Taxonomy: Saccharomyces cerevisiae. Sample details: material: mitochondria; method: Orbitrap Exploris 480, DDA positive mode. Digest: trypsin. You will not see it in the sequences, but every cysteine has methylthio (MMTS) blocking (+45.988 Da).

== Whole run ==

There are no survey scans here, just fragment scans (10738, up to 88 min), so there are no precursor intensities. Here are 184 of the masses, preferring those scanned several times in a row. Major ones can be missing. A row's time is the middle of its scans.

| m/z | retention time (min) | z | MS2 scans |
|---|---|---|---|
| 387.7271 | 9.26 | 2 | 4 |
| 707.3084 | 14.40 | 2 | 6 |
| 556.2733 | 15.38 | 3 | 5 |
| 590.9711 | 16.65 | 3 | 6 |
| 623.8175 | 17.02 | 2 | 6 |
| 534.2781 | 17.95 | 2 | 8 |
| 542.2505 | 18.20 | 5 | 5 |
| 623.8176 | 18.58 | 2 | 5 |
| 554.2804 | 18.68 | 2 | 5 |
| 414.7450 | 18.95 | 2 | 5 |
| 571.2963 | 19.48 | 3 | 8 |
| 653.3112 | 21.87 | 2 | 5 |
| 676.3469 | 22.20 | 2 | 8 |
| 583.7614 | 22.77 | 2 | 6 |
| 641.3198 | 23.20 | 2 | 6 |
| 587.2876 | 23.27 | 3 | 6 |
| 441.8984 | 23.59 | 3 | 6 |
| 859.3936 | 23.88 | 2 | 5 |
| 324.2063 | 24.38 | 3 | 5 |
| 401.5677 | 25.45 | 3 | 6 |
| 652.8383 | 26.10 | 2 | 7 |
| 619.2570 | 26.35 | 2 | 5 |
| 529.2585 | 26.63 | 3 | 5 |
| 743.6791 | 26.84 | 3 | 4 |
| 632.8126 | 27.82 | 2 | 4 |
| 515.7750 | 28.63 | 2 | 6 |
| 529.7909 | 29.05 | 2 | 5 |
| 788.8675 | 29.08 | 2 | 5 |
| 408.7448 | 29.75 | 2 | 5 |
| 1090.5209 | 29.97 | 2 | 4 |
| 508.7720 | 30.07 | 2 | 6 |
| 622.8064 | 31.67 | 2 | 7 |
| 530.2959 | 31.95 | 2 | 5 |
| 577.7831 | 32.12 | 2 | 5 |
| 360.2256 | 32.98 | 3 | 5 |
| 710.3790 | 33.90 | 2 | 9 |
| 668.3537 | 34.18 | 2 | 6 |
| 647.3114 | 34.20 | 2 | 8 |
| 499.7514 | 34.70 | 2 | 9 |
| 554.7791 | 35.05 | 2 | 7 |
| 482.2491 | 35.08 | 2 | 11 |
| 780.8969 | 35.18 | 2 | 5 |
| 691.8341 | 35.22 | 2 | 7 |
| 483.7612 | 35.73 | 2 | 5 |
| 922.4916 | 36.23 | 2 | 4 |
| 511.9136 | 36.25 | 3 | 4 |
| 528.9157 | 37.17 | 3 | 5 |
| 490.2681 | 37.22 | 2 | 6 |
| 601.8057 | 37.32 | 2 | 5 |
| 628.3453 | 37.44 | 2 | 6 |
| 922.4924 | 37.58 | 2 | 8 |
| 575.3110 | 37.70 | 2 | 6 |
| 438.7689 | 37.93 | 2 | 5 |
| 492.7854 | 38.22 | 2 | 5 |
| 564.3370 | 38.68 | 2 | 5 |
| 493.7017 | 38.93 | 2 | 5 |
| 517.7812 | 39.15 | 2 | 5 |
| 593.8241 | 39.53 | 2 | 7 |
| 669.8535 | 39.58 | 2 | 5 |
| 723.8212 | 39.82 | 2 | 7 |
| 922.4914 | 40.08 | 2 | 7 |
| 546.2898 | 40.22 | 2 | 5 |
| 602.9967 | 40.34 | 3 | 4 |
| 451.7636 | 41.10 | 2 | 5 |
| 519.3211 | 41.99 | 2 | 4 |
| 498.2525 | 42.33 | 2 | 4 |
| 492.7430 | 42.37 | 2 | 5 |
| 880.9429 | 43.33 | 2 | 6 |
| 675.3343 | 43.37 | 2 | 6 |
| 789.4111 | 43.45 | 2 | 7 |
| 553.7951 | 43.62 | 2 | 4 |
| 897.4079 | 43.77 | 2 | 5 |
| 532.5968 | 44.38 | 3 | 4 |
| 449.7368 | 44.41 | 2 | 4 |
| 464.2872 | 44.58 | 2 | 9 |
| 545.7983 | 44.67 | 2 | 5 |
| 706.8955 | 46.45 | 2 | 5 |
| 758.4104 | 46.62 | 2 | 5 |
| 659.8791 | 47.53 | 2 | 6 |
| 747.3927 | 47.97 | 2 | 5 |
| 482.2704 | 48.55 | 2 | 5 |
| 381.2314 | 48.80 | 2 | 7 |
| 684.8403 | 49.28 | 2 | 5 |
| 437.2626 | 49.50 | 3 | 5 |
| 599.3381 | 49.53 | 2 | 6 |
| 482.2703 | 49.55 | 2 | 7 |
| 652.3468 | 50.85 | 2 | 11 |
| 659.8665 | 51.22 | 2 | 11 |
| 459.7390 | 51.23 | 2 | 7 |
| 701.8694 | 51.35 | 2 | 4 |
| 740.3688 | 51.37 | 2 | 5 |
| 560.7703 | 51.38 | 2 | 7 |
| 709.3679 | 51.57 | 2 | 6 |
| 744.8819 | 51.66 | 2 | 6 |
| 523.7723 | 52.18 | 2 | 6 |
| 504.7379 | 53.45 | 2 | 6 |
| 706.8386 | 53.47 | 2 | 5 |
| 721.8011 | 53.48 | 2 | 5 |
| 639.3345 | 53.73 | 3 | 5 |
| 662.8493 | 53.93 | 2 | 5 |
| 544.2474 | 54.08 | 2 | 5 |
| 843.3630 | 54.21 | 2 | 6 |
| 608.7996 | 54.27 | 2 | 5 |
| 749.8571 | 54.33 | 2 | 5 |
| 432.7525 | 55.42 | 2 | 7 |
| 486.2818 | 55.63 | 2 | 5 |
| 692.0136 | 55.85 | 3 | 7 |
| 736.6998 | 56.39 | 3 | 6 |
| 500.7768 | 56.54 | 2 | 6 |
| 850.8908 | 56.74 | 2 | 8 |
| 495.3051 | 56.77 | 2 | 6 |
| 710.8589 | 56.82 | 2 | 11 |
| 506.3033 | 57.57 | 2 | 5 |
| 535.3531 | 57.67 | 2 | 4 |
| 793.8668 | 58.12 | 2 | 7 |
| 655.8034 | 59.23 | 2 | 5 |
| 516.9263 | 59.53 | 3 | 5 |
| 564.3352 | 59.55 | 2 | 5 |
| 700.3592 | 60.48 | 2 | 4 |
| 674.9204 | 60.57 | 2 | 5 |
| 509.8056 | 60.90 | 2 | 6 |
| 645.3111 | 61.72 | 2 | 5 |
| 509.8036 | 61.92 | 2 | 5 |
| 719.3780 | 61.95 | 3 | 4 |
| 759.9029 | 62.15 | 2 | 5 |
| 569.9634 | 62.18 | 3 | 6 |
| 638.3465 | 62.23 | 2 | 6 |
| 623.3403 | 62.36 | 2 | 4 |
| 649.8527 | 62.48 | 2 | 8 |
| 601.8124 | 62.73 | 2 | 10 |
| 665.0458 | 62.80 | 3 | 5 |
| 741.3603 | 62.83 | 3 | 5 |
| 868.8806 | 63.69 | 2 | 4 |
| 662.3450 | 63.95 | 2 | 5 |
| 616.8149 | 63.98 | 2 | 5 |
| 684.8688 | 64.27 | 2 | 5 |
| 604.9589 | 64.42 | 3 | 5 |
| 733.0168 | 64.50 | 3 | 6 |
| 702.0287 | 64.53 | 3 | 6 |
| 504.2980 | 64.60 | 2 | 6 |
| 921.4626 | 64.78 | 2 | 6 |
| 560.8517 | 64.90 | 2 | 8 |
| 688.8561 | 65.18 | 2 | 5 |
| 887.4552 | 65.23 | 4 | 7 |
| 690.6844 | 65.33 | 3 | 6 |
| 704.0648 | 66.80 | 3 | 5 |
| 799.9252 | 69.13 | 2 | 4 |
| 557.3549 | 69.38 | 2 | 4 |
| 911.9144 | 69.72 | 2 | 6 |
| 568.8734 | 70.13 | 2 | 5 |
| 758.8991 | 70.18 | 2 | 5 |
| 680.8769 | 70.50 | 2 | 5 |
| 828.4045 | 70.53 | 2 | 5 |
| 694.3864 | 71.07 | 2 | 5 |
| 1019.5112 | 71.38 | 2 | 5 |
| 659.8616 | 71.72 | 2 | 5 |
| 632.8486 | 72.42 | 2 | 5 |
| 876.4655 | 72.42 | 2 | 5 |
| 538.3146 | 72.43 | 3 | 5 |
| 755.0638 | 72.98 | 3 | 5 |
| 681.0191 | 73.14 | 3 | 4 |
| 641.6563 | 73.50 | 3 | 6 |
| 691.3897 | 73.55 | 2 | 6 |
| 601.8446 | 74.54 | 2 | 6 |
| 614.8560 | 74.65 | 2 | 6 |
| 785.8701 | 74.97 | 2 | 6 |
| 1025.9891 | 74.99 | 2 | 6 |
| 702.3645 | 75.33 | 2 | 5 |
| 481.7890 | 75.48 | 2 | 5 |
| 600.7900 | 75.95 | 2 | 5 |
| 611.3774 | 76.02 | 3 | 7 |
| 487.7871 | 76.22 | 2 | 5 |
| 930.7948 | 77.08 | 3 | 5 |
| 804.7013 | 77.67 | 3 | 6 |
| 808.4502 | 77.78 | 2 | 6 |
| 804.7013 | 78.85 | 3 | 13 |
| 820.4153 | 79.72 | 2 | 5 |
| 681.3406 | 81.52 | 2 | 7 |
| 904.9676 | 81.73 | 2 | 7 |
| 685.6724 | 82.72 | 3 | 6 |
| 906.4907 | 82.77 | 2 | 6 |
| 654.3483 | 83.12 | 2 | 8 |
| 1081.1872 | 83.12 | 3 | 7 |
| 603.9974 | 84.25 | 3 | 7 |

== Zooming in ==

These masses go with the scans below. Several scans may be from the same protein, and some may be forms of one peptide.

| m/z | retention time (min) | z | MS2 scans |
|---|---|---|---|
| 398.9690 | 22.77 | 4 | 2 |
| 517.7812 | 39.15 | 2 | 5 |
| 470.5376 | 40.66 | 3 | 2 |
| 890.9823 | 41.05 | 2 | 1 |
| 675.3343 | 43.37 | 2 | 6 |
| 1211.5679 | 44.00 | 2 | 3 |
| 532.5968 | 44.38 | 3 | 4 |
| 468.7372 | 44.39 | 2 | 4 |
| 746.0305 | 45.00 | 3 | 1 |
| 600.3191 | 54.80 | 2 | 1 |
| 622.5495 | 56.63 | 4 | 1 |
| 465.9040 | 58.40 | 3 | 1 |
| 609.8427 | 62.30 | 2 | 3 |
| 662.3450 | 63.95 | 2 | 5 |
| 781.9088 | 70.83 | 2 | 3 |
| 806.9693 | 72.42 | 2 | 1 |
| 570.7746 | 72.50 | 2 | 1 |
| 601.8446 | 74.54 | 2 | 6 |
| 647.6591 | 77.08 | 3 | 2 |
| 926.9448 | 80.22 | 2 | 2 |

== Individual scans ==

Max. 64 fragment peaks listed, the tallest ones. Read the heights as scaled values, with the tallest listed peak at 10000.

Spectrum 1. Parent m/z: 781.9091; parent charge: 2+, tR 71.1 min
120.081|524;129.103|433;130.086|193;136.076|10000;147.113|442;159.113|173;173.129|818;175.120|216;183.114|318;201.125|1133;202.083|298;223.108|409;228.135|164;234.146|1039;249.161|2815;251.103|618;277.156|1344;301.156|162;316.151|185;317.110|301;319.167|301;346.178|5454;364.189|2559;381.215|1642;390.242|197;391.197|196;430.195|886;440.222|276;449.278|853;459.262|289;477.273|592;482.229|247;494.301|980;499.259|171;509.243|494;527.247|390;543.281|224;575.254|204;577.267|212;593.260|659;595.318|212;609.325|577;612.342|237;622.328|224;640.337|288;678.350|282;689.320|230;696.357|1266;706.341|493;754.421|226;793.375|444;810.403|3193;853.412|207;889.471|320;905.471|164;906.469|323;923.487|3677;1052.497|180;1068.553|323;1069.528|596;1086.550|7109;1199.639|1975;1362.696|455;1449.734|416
Top candidate: LSYIYLNSDIFSK
Match probability: 99%
Protein: Small ribosomal subunit protein uS3m (VAR1, P02381)
Annotated peaks: y1 +K (147.113); y2 +S (234.146); y3 +F (381.215); y4 +I (494.301); y5 +D (609.325); y6 +S (696.357); y7 +N (810.403); y8 +L (923.487); y9 +Y (1086.550); y10 +I (1199.639); y11 +Y (1362.696); y12 +S (1449.734); b2 +LS (201.125); b3 +Y (364.189); b4 +I (477.273); b5 +Y (640.337); b9 (1069.528); y1-H2O (129.103); y1-NH3 (130.086); y6-H2O (678.350); y7-NH3 (793.375); y8-H2O (905.471); y8-NH3 (906.469); b2-H2O (183.114); b3-H2O (346.178); b4-H2O (459.262); b5-H2O (622.328); b9-NH3 (1052.497); a2 (173.129); a4 (449.278); a5 (612.342); int. NS (202.083); int. SY-CO (223.108); int. LN (228.135); int. YI-CO (249.161); int. SY (251.103); int. YI (277.156); int. SDI (316.151); int. NSD (317.110); int. IYL (390.242); int. YLN (391.197); int. LNSD (430.195); int. YIY (440.222); imm. F (120.081); imm. Y (136.076)

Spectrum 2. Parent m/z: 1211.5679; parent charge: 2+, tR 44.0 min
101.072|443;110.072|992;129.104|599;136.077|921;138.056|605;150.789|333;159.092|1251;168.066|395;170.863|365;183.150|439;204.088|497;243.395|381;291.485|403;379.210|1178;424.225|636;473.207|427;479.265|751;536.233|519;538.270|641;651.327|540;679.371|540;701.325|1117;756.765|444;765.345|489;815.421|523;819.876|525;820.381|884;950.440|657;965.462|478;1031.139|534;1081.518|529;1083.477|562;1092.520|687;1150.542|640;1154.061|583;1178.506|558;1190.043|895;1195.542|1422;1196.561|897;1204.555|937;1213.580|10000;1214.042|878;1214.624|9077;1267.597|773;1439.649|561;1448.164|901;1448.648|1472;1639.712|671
Top candidate: LQHLNNMNNWNTQIYNYNK
Match probability: 90%
Protein: Small ribosomal subunit protein uS3m (VAR1, P02381)
Annotated peaks: y3 +YNK (424.225); y4 +N (538.270); y5 +Y (701.325); b3 +LQH (379.210); b8 (965.462); b17 2+ (1081.518); y1-H2O (129.104); y11-H2O (1439.649); imm. Q (101.072); imm. H (110.072); imm. Y (136.077); imm. W (159.092)

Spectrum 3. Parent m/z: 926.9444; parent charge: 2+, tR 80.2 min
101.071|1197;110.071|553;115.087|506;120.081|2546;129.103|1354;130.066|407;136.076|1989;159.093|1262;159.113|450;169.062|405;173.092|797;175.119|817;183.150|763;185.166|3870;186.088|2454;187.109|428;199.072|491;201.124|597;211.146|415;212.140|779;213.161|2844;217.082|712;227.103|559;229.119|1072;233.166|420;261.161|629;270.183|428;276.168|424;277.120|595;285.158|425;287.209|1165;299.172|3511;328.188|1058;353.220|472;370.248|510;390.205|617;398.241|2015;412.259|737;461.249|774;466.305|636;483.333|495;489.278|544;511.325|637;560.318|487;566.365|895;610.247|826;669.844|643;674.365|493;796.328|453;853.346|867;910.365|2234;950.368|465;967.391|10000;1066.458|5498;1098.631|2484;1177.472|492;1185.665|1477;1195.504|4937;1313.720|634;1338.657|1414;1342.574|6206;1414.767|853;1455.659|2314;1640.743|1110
Top candidate: VIGQLFEVGGGWCGQTR
Match probability: 99%
Protein: Peroxisomal hydratase-dehydrogenase-epimerase (FOX2, Q02207)
Annotated peaks: y1 +R (175.119); y2 +T (276.168); y4 +GQ (461.249); y5 +C (610.247); y6 +W (796.328); y7 +G (853.346); y8 +G (910.365); y9 +G (967.391); y10 +V (1066.458); y11 +E (1195.504); y12 +F (1342.574); y13 +L (1455.659); y15 +GQ (1640.743); b2 +VI (213.161); b3 +G (270.183); b4 +Q (398.241); b5 +L (511.325); y9-NH3 (950.368); a2 (185.166); a4 (370.248); a5 (483.333); int. GQ (186.088); int. EV-CO (201.124); int. EV (229.119); int. LF-CO (233.166); int. LF (261.161); int. FE (277.120); int. IGQ (299.172); int. LFE (390.205); int. IGQL (412.259); imm. Q (101.071); imm. F (120.081); imm. W (159.093)

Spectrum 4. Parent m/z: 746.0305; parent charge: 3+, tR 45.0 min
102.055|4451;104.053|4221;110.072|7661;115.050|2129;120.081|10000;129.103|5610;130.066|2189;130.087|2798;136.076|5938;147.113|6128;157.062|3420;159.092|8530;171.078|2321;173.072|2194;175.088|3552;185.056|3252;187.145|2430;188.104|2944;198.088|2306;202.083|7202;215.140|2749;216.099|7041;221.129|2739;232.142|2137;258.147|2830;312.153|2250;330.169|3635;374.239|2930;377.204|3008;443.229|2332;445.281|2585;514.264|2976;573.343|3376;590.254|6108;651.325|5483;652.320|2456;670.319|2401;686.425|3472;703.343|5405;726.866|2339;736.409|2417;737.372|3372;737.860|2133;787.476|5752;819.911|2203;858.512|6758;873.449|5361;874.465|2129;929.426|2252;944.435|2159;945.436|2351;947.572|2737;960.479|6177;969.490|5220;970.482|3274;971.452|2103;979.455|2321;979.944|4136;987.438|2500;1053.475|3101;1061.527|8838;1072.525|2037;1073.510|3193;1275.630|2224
Top candidate: NTINPSSTEESSMATLQAVQK
Match probability: 99%
Protein: Peroxisomal hydratase-dehydrogenase-epimerase (FOX2, Q02207)
Annotated peaks: y1 +K (147.113); y3 +VQ (374.239); y4 +A (445.281); y5 +Q (573.343); y6 +L (686.425); y7 +T (787.476); y8 +A (858.512); y20 2+ (1061.527); b2 +NT (216.099); b4 +IN (443.229); b9 (944.435); y1-H2O (129.103); y1-NH3 (130.087); y2-NH3 (258.147); y12-NH3 (1275.630); b2-H2O (198.088); b3-NH3 (312.153); a2 (188.104); imm. E (102.055); imm. M (104.053); b9 iso1 (945.436)

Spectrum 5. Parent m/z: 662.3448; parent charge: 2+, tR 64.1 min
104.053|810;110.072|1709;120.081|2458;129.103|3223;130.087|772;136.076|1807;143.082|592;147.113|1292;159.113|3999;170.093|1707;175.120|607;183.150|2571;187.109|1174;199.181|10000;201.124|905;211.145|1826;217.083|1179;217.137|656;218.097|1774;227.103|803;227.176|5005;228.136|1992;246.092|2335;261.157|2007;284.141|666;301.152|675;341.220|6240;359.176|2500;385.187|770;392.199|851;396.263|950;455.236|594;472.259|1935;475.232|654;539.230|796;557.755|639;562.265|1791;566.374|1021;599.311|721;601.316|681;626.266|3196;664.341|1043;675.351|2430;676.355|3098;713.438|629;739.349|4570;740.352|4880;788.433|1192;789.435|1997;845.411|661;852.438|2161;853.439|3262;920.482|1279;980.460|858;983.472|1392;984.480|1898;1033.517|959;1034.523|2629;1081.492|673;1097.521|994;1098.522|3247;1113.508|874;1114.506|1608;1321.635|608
Top candidate: LLNMILSM(ox)MNK
Match probability: 95%
Protein: Small ribosomal subunit protein uS3m (VAR1, P02381)
Annotated peaks: y1 +K (147.113); y2 +N (261.157); y3 +M (392.199); y4 +M(ox) (539.230); y5 +S (626.266); y6 +L (739.349); y7 +I (852.438); y8 +M (983.472); y9 +N (1097.521); b2 +LL (227.176); b3 +N (341.220); b4 +M (472.259); y1-H2O (129.103); y1-NH3 (130.087); y4-CH4SO (475.232); y5-CH4SO (562.265); y6-CH4SO (675.351); y7-CH4SO (788.433); y9-CH4SO (1033.517); b4-NH3 (455.236); a2 (199.181); int. LNM (359.176); imm. M (104.053)

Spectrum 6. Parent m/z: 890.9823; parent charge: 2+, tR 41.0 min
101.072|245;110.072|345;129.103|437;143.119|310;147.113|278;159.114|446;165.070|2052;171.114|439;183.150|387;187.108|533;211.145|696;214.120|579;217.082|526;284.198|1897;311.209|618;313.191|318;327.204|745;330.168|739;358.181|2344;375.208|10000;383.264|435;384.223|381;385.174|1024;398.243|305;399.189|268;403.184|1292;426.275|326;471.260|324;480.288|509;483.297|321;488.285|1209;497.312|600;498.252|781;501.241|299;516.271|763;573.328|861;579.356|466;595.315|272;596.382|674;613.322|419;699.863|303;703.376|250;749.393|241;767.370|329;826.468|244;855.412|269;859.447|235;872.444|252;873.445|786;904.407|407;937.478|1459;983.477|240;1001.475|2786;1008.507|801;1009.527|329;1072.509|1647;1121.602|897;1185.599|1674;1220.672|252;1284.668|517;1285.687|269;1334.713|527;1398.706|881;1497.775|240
Top candidate: GIIVNVIAPHAETAM(ox)TK
Match probability: 99%
Protein: Peroxisomal hydratase-dehydrogenase-epimerase (FOX2, Q02207)
Annotated peaks: y1 +K (147.113); y7 (767.370); y8 +H (904.407); y9 +P (1001.475); y9 2+ (501.241); y10 +A (1072.509); y11 +I (1185.599); y12 +V (1284.668); y13 +N (1398.706); y13 2+ (699.863); y14 +V (1497.775); y14 2+ (749.393); b2 +GI (171.114); b3 +I (284.198); b4 +V (383.264); b5 +N (497.312); b6 +V (596.382); y1-H2O (129.103); y9-CH4SO (937.478); y9-H2O (983.477); y11-CH4SO (1121.602); y12-CH4SO (1220.672); y13-CH4SO (1334.713); b5-NH3 (480.288); b6-NH3 (579.356); a2 (143.119); int. VNV (313.191); int. IVN (327.204); int. NVIA (398.243); int. IVNV (426.275); imm. H (110.072)

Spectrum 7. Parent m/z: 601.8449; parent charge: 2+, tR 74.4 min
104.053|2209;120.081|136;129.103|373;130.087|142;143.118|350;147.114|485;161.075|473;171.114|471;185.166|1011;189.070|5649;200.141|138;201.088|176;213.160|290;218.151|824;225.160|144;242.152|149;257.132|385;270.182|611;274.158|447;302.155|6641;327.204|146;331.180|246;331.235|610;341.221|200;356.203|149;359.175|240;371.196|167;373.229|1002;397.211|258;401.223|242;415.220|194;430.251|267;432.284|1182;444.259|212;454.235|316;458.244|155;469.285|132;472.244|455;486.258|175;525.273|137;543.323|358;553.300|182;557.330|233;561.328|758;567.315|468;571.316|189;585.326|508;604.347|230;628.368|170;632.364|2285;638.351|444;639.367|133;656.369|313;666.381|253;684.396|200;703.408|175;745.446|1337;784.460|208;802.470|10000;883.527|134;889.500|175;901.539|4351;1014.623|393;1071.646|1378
Top candidate: MGLVGLAETLAK
Match probability: 99%
Protein: Peroxisomal hydratase-dehydrogenase-epimerase (FOX2, Q02207)
Annotated peaks: y1 +K (147.114); y2 +A (218.151); y3 +L (331.235); y4 +T (432.284); y5 +E (561.328); y6 +A (632.364); y7 +L (745.446); y7 2+ (373.229); y8 +G (802.470); y9 +V (901.539); y10 +L (1014.623); y11 +G (1071.646); b2 +MG (189.070); b3 +L (302.155); b4 +V (401.223); b5 +G (458.244); y1-H2O (129.103); y1-NH3 (130.087); y2-H2O (200.141); y8-H2O (784.460); y9-H2O (883.527); a2 (161.075); a3 (274.158); a5 (430.251); int. GL-CO (143.118); int. GL (171.114); int. LV-CO (185.166); int. AE (201.088); int. LV (213.160); int. GLA (242.152); int. GLV (270.182); int. GLVG (327.204); int. VGLA (341.221); int. GLAE (371.196); int. LAET (415.220); imm. M (104.053)

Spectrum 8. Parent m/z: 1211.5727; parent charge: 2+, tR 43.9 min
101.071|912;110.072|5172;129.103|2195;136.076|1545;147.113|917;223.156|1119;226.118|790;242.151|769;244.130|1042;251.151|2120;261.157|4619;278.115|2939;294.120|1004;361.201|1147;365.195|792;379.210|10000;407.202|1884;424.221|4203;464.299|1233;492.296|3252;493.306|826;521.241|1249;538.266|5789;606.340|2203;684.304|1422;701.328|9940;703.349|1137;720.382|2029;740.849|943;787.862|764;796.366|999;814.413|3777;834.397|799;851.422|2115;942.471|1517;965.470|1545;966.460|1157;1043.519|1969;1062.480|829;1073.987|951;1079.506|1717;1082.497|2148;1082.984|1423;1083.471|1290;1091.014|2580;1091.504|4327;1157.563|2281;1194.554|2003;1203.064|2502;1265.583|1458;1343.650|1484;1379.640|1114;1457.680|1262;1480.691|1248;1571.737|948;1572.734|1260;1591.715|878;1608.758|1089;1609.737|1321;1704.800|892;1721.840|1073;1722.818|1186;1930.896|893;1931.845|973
The same precursor as scan 2 and at about the same time. The peaks in common include that scan's b3, b8, y3, y4 and y5.
Top candidate: LQHLNNMNNWNTQIYNYNK
Match probability: 99%
Protein: Small ribosomal subunit protein uS3m (VAR1, P02381)
Annotated peaks: y1 +K (147.113); y2 +N (261.157); y3 +Y (424.221); y4 +N (538.266); y5 +Y (701.328); y6 +I (814.413); y7 +Q (942.471); y8 +T (1043.519); y9 +N (1157.563); y10 +W (1343.650); y11 +N (1457.680); y12 +N (1571.737); y17 2+ (1091.014); b2 +LQ (242.151); b3 +H (379.210); b4 +L (492.296); b5 +N (606.340); b6 +N (720.382); b7 +M (851.422); b8 +N (965.470); b9 +N (1079.506); b10 +W (1265.583); b11 +N (1379.640); b12 +T (1480.691); b12 2+ (740.849); b13 +Q (1608.758); b14 +I (1721.840); y1-H2O (129.103); y2-NH3 (244.130); y4-NH3 (521.241); y5-NH3 (684.304); y17-NH3 2+ (1082.497); b3-H2O (361.201); b6-NH3 (703.349); b7-NH3 (834.397); b9-NH3 (1062.480); b13-NH3 (1591.715); b13-NH3 2+ (796.366); b14-NH3 (1704.800); a4 (464.299); parent-NH3 2+ (1203.064); int. HL-CO (223.156); int. HL (251.151); int. YN (278.115); int. HLN (365.195); imm. Q (101.071); imm. H (110.072); imm. Y (136.076); y12 iso1 (1572.734)

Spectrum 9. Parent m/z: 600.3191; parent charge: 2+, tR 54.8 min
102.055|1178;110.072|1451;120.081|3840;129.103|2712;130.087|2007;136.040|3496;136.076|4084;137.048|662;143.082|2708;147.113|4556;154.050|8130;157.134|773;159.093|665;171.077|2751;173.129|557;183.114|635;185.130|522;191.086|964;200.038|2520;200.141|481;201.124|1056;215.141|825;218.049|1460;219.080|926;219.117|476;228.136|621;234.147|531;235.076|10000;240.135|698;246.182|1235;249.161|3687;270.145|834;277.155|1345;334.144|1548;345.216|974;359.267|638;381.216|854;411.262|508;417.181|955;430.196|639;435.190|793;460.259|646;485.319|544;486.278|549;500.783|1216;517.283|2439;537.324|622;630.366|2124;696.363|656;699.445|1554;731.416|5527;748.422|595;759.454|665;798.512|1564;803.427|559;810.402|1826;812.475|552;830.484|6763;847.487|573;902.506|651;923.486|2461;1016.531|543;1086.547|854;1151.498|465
Compared with scan 1, this peptide measures about 363.18 Da lighter. Recurring here: scan 1's y1, y2, y3, y6, y7, y8 and y9. Moved by the same mass: that scan's b5 to 277.155 (b2 here).
Top candidate: IYLNSDIFSK
Match probability: 99%
Protein: Small ribosomal subunit protein uS3m (VAR1, P02381)
Annotated peaks: y1 +K (147.113); y2 +S (234.147); y3 +F (381.216); y6 +SDI (696.363); y7 +N (810.402); y8 +L (923.486); y9 +Y (1086.547); b2 +IY (277.155); y1-H2O (129.103); y1-NH3 (130.087); b4-H2O (486.278); a2 (249.161); int. LNSD (430.196); imm. F (120.081); imm. Y (136.076)

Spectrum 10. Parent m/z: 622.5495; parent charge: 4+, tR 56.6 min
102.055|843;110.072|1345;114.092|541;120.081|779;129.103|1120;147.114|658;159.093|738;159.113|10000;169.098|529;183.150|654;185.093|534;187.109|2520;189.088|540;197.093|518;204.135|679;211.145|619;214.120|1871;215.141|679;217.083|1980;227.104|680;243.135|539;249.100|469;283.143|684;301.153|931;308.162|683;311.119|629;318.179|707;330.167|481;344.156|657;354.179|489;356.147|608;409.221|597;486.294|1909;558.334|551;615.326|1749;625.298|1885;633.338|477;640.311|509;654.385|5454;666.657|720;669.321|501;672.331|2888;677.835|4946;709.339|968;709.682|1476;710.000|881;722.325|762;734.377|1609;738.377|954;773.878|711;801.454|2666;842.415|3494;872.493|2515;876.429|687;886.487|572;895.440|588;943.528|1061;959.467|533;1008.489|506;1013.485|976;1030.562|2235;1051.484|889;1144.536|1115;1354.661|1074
Top candidate: ETIEPEEIKENWNHITDFSR
Match probability: 90%
Protein: Peroxisomal hydratase-dehydrogenase-epimerase (FOX2, Q02207)
Annotated peaks: y3 +FSR (409.221); y5 +TD (625.298); y6 +I (738.377); y12 2+ (773.878); y15 2+ +EEI (959.467); y16 3+ +P (672.331); a1 (102.055); imm. H (110.072); imm. F (120.081); imm. W (159.093)

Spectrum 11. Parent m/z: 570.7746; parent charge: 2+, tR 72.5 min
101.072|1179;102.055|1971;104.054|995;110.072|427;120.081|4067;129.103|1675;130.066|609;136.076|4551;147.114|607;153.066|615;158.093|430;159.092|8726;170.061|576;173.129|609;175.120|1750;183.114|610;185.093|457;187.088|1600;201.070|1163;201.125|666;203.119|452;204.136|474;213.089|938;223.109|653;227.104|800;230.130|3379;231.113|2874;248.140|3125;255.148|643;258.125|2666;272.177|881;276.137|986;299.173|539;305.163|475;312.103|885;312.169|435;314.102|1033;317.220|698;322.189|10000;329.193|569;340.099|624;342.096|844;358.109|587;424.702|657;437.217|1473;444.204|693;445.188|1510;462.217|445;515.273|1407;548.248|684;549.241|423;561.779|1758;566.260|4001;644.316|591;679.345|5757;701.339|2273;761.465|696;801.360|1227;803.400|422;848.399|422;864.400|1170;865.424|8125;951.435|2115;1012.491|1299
Top candidate: QFWLEDFR
Match probability: 99%
Protein: Heme-binding protein HMX1 (HMX1, P32339)
Annotated peaks: y1 +R (175.120); y2 +F (322.189); y3 +D (437.217); y4 +E (566.260); y5 +L (679.345); y6 +W (865.424); y7 +F (1012.491); b2 +QF (276.137); b3 +W (462.217); y1-NH3 (158.093); y2-NH3 (305.163); y4-H2O (548.248); y6-NH3 (848.399); y6-NH3 2+ (424.702); b2-H2O (258.125); b3-H2O (444.204); b3-NH3 (445.188); b6-H2O (801.360); a1 (101.072); a2 (248.140); parent-H2O 2+ (561.779); imm. E (102.055); imm. F (120.081); imm. W (159.092)

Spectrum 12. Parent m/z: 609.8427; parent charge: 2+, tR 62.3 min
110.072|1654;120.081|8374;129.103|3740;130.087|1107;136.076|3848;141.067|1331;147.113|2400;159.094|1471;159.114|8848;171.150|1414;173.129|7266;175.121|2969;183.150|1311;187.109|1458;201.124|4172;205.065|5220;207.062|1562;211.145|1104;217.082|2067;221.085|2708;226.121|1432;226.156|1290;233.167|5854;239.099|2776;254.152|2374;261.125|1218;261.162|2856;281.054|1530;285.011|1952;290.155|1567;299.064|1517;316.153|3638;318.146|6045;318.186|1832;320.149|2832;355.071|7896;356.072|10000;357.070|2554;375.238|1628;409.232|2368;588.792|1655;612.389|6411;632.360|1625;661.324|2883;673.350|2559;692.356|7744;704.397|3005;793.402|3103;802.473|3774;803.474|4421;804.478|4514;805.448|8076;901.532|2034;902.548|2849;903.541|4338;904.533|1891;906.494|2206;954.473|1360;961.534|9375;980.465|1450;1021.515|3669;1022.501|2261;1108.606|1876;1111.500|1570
Compared with scan 7, the neutral mass is about 16.00 Da heavier. Recurring here: scan 7's y1, y6, y8 and y9. Shifted by that mass: that scan's b2 to 205.065, b3 to 318.146.
Top candidate: M(ox)GLVGLAETLAK
Match probability: 90%
Protein: Peroxisomal hydratase-dehydrogenase-epimerase (FOX2, Q02207)
Annotated peaks: y1 +K (147.113); y6 (632.360); y8 +GL (802.473); y9 +V (901.532); b2 +M(ox)G (205.065); b3 +L (318.146); y1-H2O (129.103); y1-NH3 (130.087); y2-NH3 (201.124); b2-CH4SO (141.067); b3-CH4SO (254.152); a3 (290.155)

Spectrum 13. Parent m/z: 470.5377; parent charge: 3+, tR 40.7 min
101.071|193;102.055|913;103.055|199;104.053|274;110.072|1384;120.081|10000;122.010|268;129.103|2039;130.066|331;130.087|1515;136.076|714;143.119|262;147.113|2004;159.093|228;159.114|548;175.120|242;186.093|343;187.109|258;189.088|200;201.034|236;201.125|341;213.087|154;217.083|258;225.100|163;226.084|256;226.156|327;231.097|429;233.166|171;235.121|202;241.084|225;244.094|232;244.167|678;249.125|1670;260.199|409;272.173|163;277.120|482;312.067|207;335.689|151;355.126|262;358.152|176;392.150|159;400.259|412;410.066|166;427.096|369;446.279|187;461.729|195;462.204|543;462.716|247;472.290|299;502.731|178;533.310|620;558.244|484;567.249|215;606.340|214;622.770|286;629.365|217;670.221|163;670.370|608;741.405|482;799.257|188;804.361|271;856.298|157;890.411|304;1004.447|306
Top candidate: FEENCAHSWIK
Match probability: 99%
Protein: Cytochrome c oxidase assembly factor 6 (COA6, Q3E846)
Annotated peaks: y1 +K (147.113); y2 +I (260.199); y3 +W (446.279); y4 +S (533.310); y5 +H (670.370); y5 2+ (335.689); y6 +A (741.405); y7 +C (890.411); y8 +N (1004.447); y8 2+ (502.731); y9 2+ +E (567.249); b2 +FE (277.120); y1-H2O (129.103); y1-NH3 (130.087); y9-H2O 2+ (558.244); y10-H2O 2+ (622.770); a2 (249.125); int. HS (225.100); int. EN-H2O (226.084); int. EN (244.094); imm. E (102.055); imm. H (110.072); imm. F (120.081); imm. W (159.093)

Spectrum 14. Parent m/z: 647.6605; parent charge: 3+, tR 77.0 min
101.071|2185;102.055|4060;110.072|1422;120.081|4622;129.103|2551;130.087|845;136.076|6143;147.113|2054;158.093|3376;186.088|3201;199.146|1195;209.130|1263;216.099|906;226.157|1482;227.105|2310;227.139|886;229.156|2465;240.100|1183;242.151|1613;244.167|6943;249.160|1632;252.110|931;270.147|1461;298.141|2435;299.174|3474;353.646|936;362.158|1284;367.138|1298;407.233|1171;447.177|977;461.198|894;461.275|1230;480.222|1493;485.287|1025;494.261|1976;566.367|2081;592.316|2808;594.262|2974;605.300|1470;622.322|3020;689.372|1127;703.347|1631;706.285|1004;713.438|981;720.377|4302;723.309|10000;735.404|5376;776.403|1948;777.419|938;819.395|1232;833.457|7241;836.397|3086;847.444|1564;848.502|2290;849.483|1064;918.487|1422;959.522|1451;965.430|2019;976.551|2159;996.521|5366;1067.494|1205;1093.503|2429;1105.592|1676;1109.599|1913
Top candidate: HNDLNELEQLLQSYPK
Match probability: 99%
Protein: 5-aminolevulinate synthase, mitochondrial (HEM1, P09950)
Annotated peaks: y1 +K (147.113); y2 +P (244.167); y3 +Y (407.233); y4 +S (494.261); y5 +Q (622.322); y6 +L (735.404); y7 +L (848.502); y8 +Q (976.551); y9 +E (1105.592); b2 +HN (252.110); b3 +D (367.138); b4 +L (480.222); b5 +N (594.262); b6 +E (723.309); b6 2+ (362.158); b7 +L (836.397); b8 +E (965.430); b9 +Q (1093.503); y1-H2O (129.103); y1-NH3 (130.087); y2-H2O (226.157); y2-NH3 (227.139); y5-NH3 (605.300); y8-NH3 (959.522); b6-NH3 (706.285); b6-NH3 2+ (353.646); int. QS (216.099); int. QL (242.151); imm. Q (101.071); imm. E (102.055); imm. H (110.072); imm. Y (136.076)

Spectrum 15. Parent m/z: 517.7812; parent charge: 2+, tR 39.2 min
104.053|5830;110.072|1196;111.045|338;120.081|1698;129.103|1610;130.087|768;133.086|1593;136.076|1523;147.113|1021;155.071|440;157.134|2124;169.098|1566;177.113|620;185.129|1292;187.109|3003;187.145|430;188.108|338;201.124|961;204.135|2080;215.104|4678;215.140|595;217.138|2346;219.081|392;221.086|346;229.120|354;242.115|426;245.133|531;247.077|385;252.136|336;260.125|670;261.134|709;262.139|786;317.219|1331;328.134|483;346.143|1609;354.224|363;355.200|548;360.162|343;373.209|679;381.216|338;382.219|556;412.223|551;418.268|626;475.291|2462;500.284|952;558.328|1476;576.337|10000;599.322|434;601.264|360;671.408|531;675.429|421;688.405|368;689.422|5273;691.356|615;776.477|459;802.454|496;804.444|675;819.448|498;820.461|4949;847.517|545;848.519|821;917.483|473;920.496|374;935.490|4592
Top candidate: VDMITGTLGK
Match probability: 99%
Protein: 5-aminolevulinate synthase, mitochondrial (HEM1, P09950)
Annotated peaks: y1 +K (147.113); y2 +G (204.135); y3 +L (317.219); y4 +T (418.268); y5 +G (475.291); y6 +T (576.337); y7 +I (689.422); y8 +M (820.461); y9 +D (935.490); b2 +VD (215.104); b3 +M (346.143); y1-H2O (129.103); y1-NH3 (130.087); y6-H2O (558.328); y7-H2O (671.408); y8-H2O (802.454); y9-H2O (917.483); b3-H2O (328.134); a2 (187.109); int. IT-CO (187.145); int. IT (215.140); int. MI-CO (217.138); int. DM-CO (219.081); int. TGT-H2O (242.115); int. MI (245.133); int. DM (247.077); int. TGT (260.125); int. DMI (360.162); int. ITGT (373.209); imm. M (104.053)

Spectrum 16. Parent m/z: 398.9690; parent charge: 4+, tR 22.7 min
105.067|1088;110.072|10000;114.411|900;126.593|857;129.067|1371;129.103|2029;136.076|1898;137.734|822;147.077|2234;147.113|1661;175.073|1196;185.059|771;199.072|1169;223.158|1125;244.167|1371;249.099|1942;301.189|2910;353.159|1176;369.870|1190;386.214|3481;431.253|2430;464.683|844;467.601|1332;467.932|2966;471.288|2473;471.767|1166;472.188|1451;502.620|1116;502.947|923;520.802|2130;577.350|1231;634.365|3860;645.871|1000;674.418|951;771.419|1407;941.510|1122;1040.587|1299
Top candidate: SSQHIVGIHYAVGPK
Match probability: 99%
Protein: Casein kinase I homolog 3 (YCK3, P39962)
Annotated peaks: y1 +K (147.113); y2 +P (244.167); y3 +G (301.189); y5 +AV (471.288); y6 +Y (634.365); y7 +H (771.419); y7 2+ (386.214); y9 +GI (941.510); y10 +V (1040.587); y10 2+ (520.802); y11 2+ +I (577.350); y12 2+ +H (645.871); y14 3+ +SQ (502.620); b2 +SS (175.073); y1-H2O (129.103); a2 (147.077); int. SQH (353.159); imm. H (110.072); imm. Y (136.076)

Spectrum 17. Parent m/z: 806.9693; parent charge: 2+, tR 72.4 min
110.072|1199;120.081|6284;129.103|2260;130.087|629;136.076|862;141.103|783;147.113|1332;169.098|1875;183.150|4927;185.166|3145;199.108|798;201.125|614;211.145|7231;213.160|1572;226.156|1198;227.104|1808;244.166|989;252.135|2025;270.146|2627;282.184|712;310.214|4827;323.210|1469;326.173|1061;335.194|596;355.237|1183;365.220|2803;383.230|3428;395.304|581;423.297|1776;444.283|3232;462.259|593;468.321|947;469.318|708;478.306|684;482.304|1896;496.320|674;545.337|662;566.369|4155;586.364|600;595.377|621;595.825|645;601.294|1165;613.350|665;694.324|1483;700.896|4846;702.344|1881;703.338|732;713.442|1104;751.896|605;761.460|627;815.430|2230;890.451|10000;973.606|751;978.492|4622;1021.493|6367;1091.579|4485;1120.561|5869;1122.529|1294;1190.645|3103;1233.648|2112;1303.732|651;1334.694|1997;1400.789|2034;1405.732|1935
Top candidate: IVPLVLYLTHESTK
Match probability: 99%
Protein: Peroxisomal hydratase-dehydrogenase-epimerase (FOX2, Q02207)
Annotated peaks: y1 +K (147.113); y3 +ST (335.194); y5 +HE (601.294); y6 +T (702.344); y7 +L (815.430); y8 +Y (978.492); y9 +L (1091.579); y10 +V (1190.645); y10 2+ (595.825); y11 +L (1303.732); y12 +P (1400.789); y12 2+ (700.896); b2 +IV (213.160); b3 +P (310.214); b4 +L (423.297); y1-H2O (129.103); y1-NH3 (130.087); a2 (185.166); a4 (395.304); int. PLVLY (586.364); imm. H (110.072); imm. Y (136.076)

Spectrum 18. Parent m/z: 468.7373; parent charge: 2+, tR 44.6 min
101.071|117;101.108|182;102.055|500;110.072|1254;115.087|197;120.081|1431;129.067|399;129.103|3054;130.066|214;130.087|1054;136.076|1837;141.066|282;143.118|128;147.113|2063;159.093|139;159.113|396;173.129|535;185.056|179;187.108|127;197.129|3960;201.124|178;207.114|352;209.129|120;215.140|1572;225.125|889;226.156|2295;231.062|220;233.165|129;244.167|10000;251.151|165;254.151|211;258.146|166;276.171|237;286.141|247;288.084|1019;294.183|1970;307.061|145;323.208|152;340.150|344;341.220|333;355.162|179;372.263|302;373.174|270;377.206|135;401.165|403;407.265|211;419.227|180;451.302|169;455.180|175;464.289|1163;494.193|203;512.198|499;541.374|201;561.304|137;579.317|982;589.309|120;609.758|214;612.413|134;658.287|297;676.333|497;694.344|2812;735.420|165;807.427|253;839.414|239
Top candidate: ELDDGLFK
Match probability: 99%
Protein: Peroxisomal hydratase-dehydrogenase-epimerase (FOX2, Q02207)
Annotated peaks: y1 +K (147.113); y2 +F (294.183); y3 +L (407.265); y4 +G (464.289); y5 +D (579.317); y6 +D (694.344); y7 +L (807.427); y1-H2O (129.103); y1-NH3 (130.087); y2-H2O (276.171); y5-H2O (561.304); y6-H2O (676.333); b2-H2O (225.125); b3-H2O (340.150); b4-H2O (455.180); b5-H2O (512.198); a1 (102.055); a2 (215.140); int. DGL (286.141); int. DDG (288.084); int. LDDG (401.165); imm. K (101.108); imm. F (120.081)

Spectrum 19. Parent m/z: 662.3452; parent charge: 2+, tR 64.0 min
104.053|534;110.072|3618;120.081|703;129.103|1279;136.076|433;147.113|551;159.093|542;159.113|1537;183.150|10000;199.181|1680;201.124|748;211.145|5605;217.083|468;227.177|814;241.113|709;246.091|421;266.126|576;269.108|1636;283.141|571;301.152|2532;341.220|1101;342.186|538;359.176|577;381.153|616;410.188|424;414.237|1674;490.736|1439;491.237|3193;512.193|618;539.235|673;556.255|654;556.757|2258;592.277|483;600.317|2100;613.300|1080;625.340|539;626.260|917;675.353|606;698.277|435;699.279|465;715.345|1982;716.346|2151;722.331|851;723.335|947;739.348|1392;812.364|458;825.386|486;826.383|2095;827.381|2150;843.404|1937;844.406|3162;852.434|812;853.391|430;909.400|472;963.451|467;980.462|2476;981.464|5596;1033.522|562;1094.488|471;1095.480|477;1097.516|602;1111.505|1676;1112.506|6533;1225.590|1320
The same precursor as scan 5 and at about the same time. A modification may sit on another residue here, which would move the fragments between the two sites. Recurring here: that scan's b2, b3, y1, y4, y5, y6, y7 and y9.
Top candidate: LLNMILSMM(ox)NK
Match probability: 50%
Could also be: LLNMILSM(ox)MNK (prob. 40%)
Protein: Small ribosomal subunit protein uS3m (VAR1, P02381)
Annotated peaks (first sequence): y1 +K (147.113); y4 +MM(ox)N (539.235); y5 +S (626.260); y6 +L (739.348); y7 +I (852.434); y9 +NM (1097.516); b2 +LL (227.177); b3 +N (341.220); y1-H2O (129.103); y6-CH4SO (675.353); y6-NH3 (722.331); y9-CH4SO (1033.522); a2 (199.181); imm. M (104.053)

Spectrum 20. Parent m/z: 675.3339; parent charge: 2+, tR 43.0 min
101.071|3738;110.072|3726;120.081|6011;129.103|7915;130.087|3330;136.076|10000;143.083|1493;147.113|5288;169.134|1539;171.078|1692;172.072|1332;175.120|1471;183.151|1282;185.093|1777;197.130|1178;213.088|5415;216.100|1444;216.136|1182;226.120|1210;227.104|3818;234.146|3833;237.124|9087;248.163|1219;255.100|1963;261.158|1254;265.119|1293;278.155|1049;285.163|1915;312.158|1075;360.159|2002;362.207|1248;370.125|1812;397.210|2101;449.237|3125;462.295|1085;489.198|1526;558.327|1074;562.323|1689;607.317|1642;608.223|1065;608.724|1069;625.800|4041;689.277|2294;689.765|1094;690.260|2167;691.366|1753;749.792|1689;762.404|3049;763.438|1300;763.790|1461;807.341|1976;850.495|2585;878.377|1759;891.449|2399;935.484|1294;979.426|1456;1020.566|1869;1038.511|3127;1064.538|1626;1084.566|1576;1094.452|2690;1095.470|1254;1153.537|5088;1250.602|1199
Top candidate: VPDFEAEISTNK
Match probability: 99%
Protein: Peroxisomal hydratase-dehydrogenase-epimerase (FOX2, Q02207)
Annotated peaks: y1 +K (147.113); y2 +N (261.158); y3 +T (362.207); y4 +S (449.237); y5 +I (562.323); y6 +E (691.366); y7 +A (762.404); y8 +E (891.449); y9 +F (1038.511); y10 +D (1153.537); y11 +P (1250.602); y11 2+ (625.800); b2 +VP (197.130); b3 +D (312.158); y1-H2O (129.103); y1-NH3 (130.087); a2 (169.134); int. PDF (360.159); int. PDFE (489.198); int. PDFEAE (689.277); imm. F (120.081)

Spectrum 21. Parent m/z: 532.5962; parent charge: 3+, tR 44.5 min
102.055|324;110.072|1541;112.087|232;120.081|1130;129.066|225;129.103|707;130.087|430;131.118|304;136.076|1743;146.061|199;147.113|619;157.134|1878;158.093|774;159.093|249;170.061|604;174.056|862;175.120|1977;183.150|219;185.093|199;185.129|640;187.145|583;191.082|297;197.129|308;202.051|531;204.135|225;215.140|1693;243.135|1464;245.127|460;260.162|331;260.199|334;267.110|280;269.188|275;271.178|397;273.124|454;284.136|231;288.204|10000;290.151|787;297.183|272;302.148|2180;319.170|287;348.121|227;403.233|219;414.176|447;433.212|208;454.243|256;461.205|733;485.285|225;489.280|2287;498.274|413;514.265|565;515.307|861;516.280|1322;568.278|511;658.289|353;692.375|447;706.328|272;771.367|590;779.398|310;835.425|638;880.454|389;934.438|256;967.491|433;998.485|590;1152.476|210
Top candidate: ALFEHYGPYEELK
Match probability: 99%
Protein: Peroxisomal hydratase-dehydrogenase-epimerase (FOX2, Q02207)
Annotated peaks: y1 +K (147.113); y2 +L (260.199); y7 (835.425); y8 +Y (998.485); y9 2+ +H (568.278); y11 2+ +FE (706.328); b2 +AL (185.129); y1-H2O (129.103); y1-NH3 (130.087); a2 (157.134); int. FEH (414.176); imm. E (102.055); imm. H (110.072); imm. F (120.081); imm. Y (136.076)

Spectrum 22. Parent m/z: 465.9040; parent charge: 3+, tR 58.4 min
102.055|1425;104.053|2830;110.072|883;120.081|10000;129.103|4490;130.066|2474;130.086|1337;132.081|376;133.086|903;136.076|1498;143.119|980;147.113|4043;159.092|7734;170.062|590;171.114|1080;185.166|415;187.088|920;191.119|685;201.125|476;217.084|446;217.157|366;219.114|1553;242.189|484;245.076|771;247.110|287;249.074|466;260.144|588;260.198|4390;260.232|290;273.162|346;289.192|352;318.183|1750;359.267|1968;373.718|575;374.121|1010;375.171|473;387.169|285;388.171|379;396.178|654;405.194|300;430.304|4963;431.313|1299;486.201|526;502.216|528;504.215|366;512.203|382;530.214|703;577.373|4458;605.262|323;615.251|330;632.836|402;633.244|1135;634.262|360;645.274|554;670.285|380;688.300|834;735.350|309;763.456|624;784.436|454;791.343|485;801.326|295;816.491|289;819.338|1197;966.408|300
Top candidate: MKDEEWFAVLK
Match probability: 99%
Protein: Peroxisomal hydratase-dehydrogenase-epimerase (FOX2, Q02207)
Annotated peaks: y1 +K (147.113); y2 +L (260.198); y3 +V (359.267); y4 +A (430.304); y5 +F (577.373); y5 2+ (289.192); y6 +W (763.456); y10 2+ (632.836); b2 +MK (260.144); b3 +D (375.171); b4 +E (504.215); b6 +EW (819.338); b7 +F (966.408); y1-H2O (129.103); y1-NH3 (130.086); y2-H2O (242.189); y6-NH3 2+ (373.718); b4-H2O (486.201); b5-H2O (615.251); b6-H2O (801.326); a6 (791.343); int. AV-CO (143.119); int. AV (171.114); int. FA-CO (191.119); int. DE-CO (217.084); int. FA (219.114); int. DE (245.076); int. FAV (318.183); int. DEE (374.121); int. WFA (405.194); int. KDEE (502.216); imm. E (102.055); imm. M (104.053); imm. F (120.081); imm. W (159.092)

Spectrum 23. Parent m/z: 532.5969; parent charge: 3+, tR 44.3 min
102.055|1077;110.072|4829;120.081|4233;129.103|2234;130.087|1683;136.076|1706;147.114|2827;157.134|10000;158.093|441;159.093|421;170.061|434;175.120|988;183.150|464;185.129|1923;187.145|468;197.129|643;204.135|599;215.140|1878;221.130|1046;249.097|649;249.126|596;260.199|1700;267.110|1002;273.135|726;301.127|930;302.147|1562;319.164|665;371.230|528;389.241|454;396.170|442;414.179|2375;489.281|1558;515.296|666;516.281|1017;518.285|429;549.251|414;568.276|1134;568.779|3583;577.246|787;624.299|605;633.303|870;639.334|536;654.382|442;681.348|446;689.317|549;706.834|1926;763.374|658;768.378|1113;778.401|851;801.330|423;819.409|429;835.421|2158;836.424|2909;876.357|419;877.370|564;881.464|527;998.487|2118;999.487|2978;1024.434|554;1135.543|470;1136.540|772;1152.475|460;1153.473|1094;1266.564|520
Same precursor as scan 21 and at about the same time. The peaks in common include scan 21's b2, y1, y2, y7, y8 and y9 2+.
Top candidate: ALFEHYGPYEELK
Match probability: 99%
Protein: Peroxisomal hydratase-dehydrogenase-epimerase (FOX2, Q02207)
Annotated peaks: y1 +K (147.114); y2 +L (260.199); y3 +E (389.241); y4 +E (518.285); y5 +Y (681.348); y6 +P (778.401); y7 +G (835.421); y8 +Y (998.487); y9 +H (1135.543); y9 2+ (568.276); b2 +AL (185.129); y1-H2O (129.103); y1-NH3 (130.087); y3-H2O (371.230); a2 (157.134); int. EH (267.110); int. FEH-H2O (396.170); int. FEH (414.179); int. FEHY (577.246); imm. E (102.055); imm. H (110.072); imm. F (120.081); imm. Y (136.076)

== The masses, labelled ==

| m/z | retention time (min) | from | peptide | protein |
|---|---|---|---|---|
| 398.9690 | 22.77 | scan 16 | SSQHIVGIHYAVGPK | YCK3 |
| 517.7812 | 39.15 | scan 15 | VDMITGTLGK | HEM1 |
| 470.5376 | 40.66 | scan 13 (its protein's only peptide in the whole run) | FEENCAHSWIK | COA6 (rests on one peptide) |
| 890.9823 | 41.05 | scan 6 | GIIVNVIAPHAETAM(ox)TK | FOX2 |
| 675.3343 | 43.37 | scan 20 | VPDFEAEISTNK | FOX2 |
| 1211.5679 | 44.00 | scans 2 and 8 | LQHLNNMNNWNTQIYNYNK | VAR1 |
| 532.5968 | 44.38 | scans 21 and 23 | ALFEHYGPYEELK | FOX2 |
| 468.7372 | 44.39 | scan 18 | ELDDGLFK | FOX2 |
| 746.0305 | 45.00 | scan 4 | NTINPSSTEESSMATLQAVQK | FOX2 |
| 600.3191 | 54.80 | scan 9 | IYLNSDIFSK | VAR1 |
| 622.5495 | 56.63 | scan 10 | ETIEPEEIKENWNHITDFSR | FOX2 |
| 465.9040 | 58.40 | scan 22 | MKDEEWFAVLK | FOX2 |
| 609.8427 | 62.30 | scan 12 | M(ox)GLVGLAETLAK | FOX2 |
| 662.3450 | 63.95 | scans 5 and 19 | LLNMILSM(ox)MNK | VAR1 |
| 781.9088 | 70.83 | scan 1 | LSYIYLNSDIFSK | VAR1 |
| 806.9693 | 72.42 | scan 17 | IVPLVLYLTHESTK | FOX2 |
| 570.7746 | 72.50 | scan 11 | QFWLEDFR | HMX1 |
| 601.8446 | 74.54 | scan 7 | MGLVGLAETLAK | FOX2 |
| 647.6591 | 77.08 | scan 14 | HNDLNELEQLLQSYPK | HEM1 |
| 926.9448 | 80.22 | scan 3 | VIGQLFEVGGGWCGQTR | FOX2 |

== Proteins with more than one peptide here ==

- Scans 1, 2, 5, 8, 9 and 19: 4 peptides of Small ribosomal subunit protein uS3m (VAR1, P02381). These scans cover residues 5-15, 84-102 and 210-222 of its 398 residues.
- Scans 3, 4, 6, 7, 10, 12, 17, 18, 20, 21, 22 and 23: 10 peptides of Peroxisomal hydratase-dehydrogenase-epimerase (FOX2, Q02207). These scans cover residues 170-181, 219-232, 416-426, 491-507, 544-560, 572-612, 618-625, 781-792 and 836-848 of its 900 residues.
- Scans 14 and 15: 2 peptides of 5-aminolevulinate synthase, mitochondrial (HEM1, P09950). These scans cover residues 228-243 and 328-337 of its 548 residues.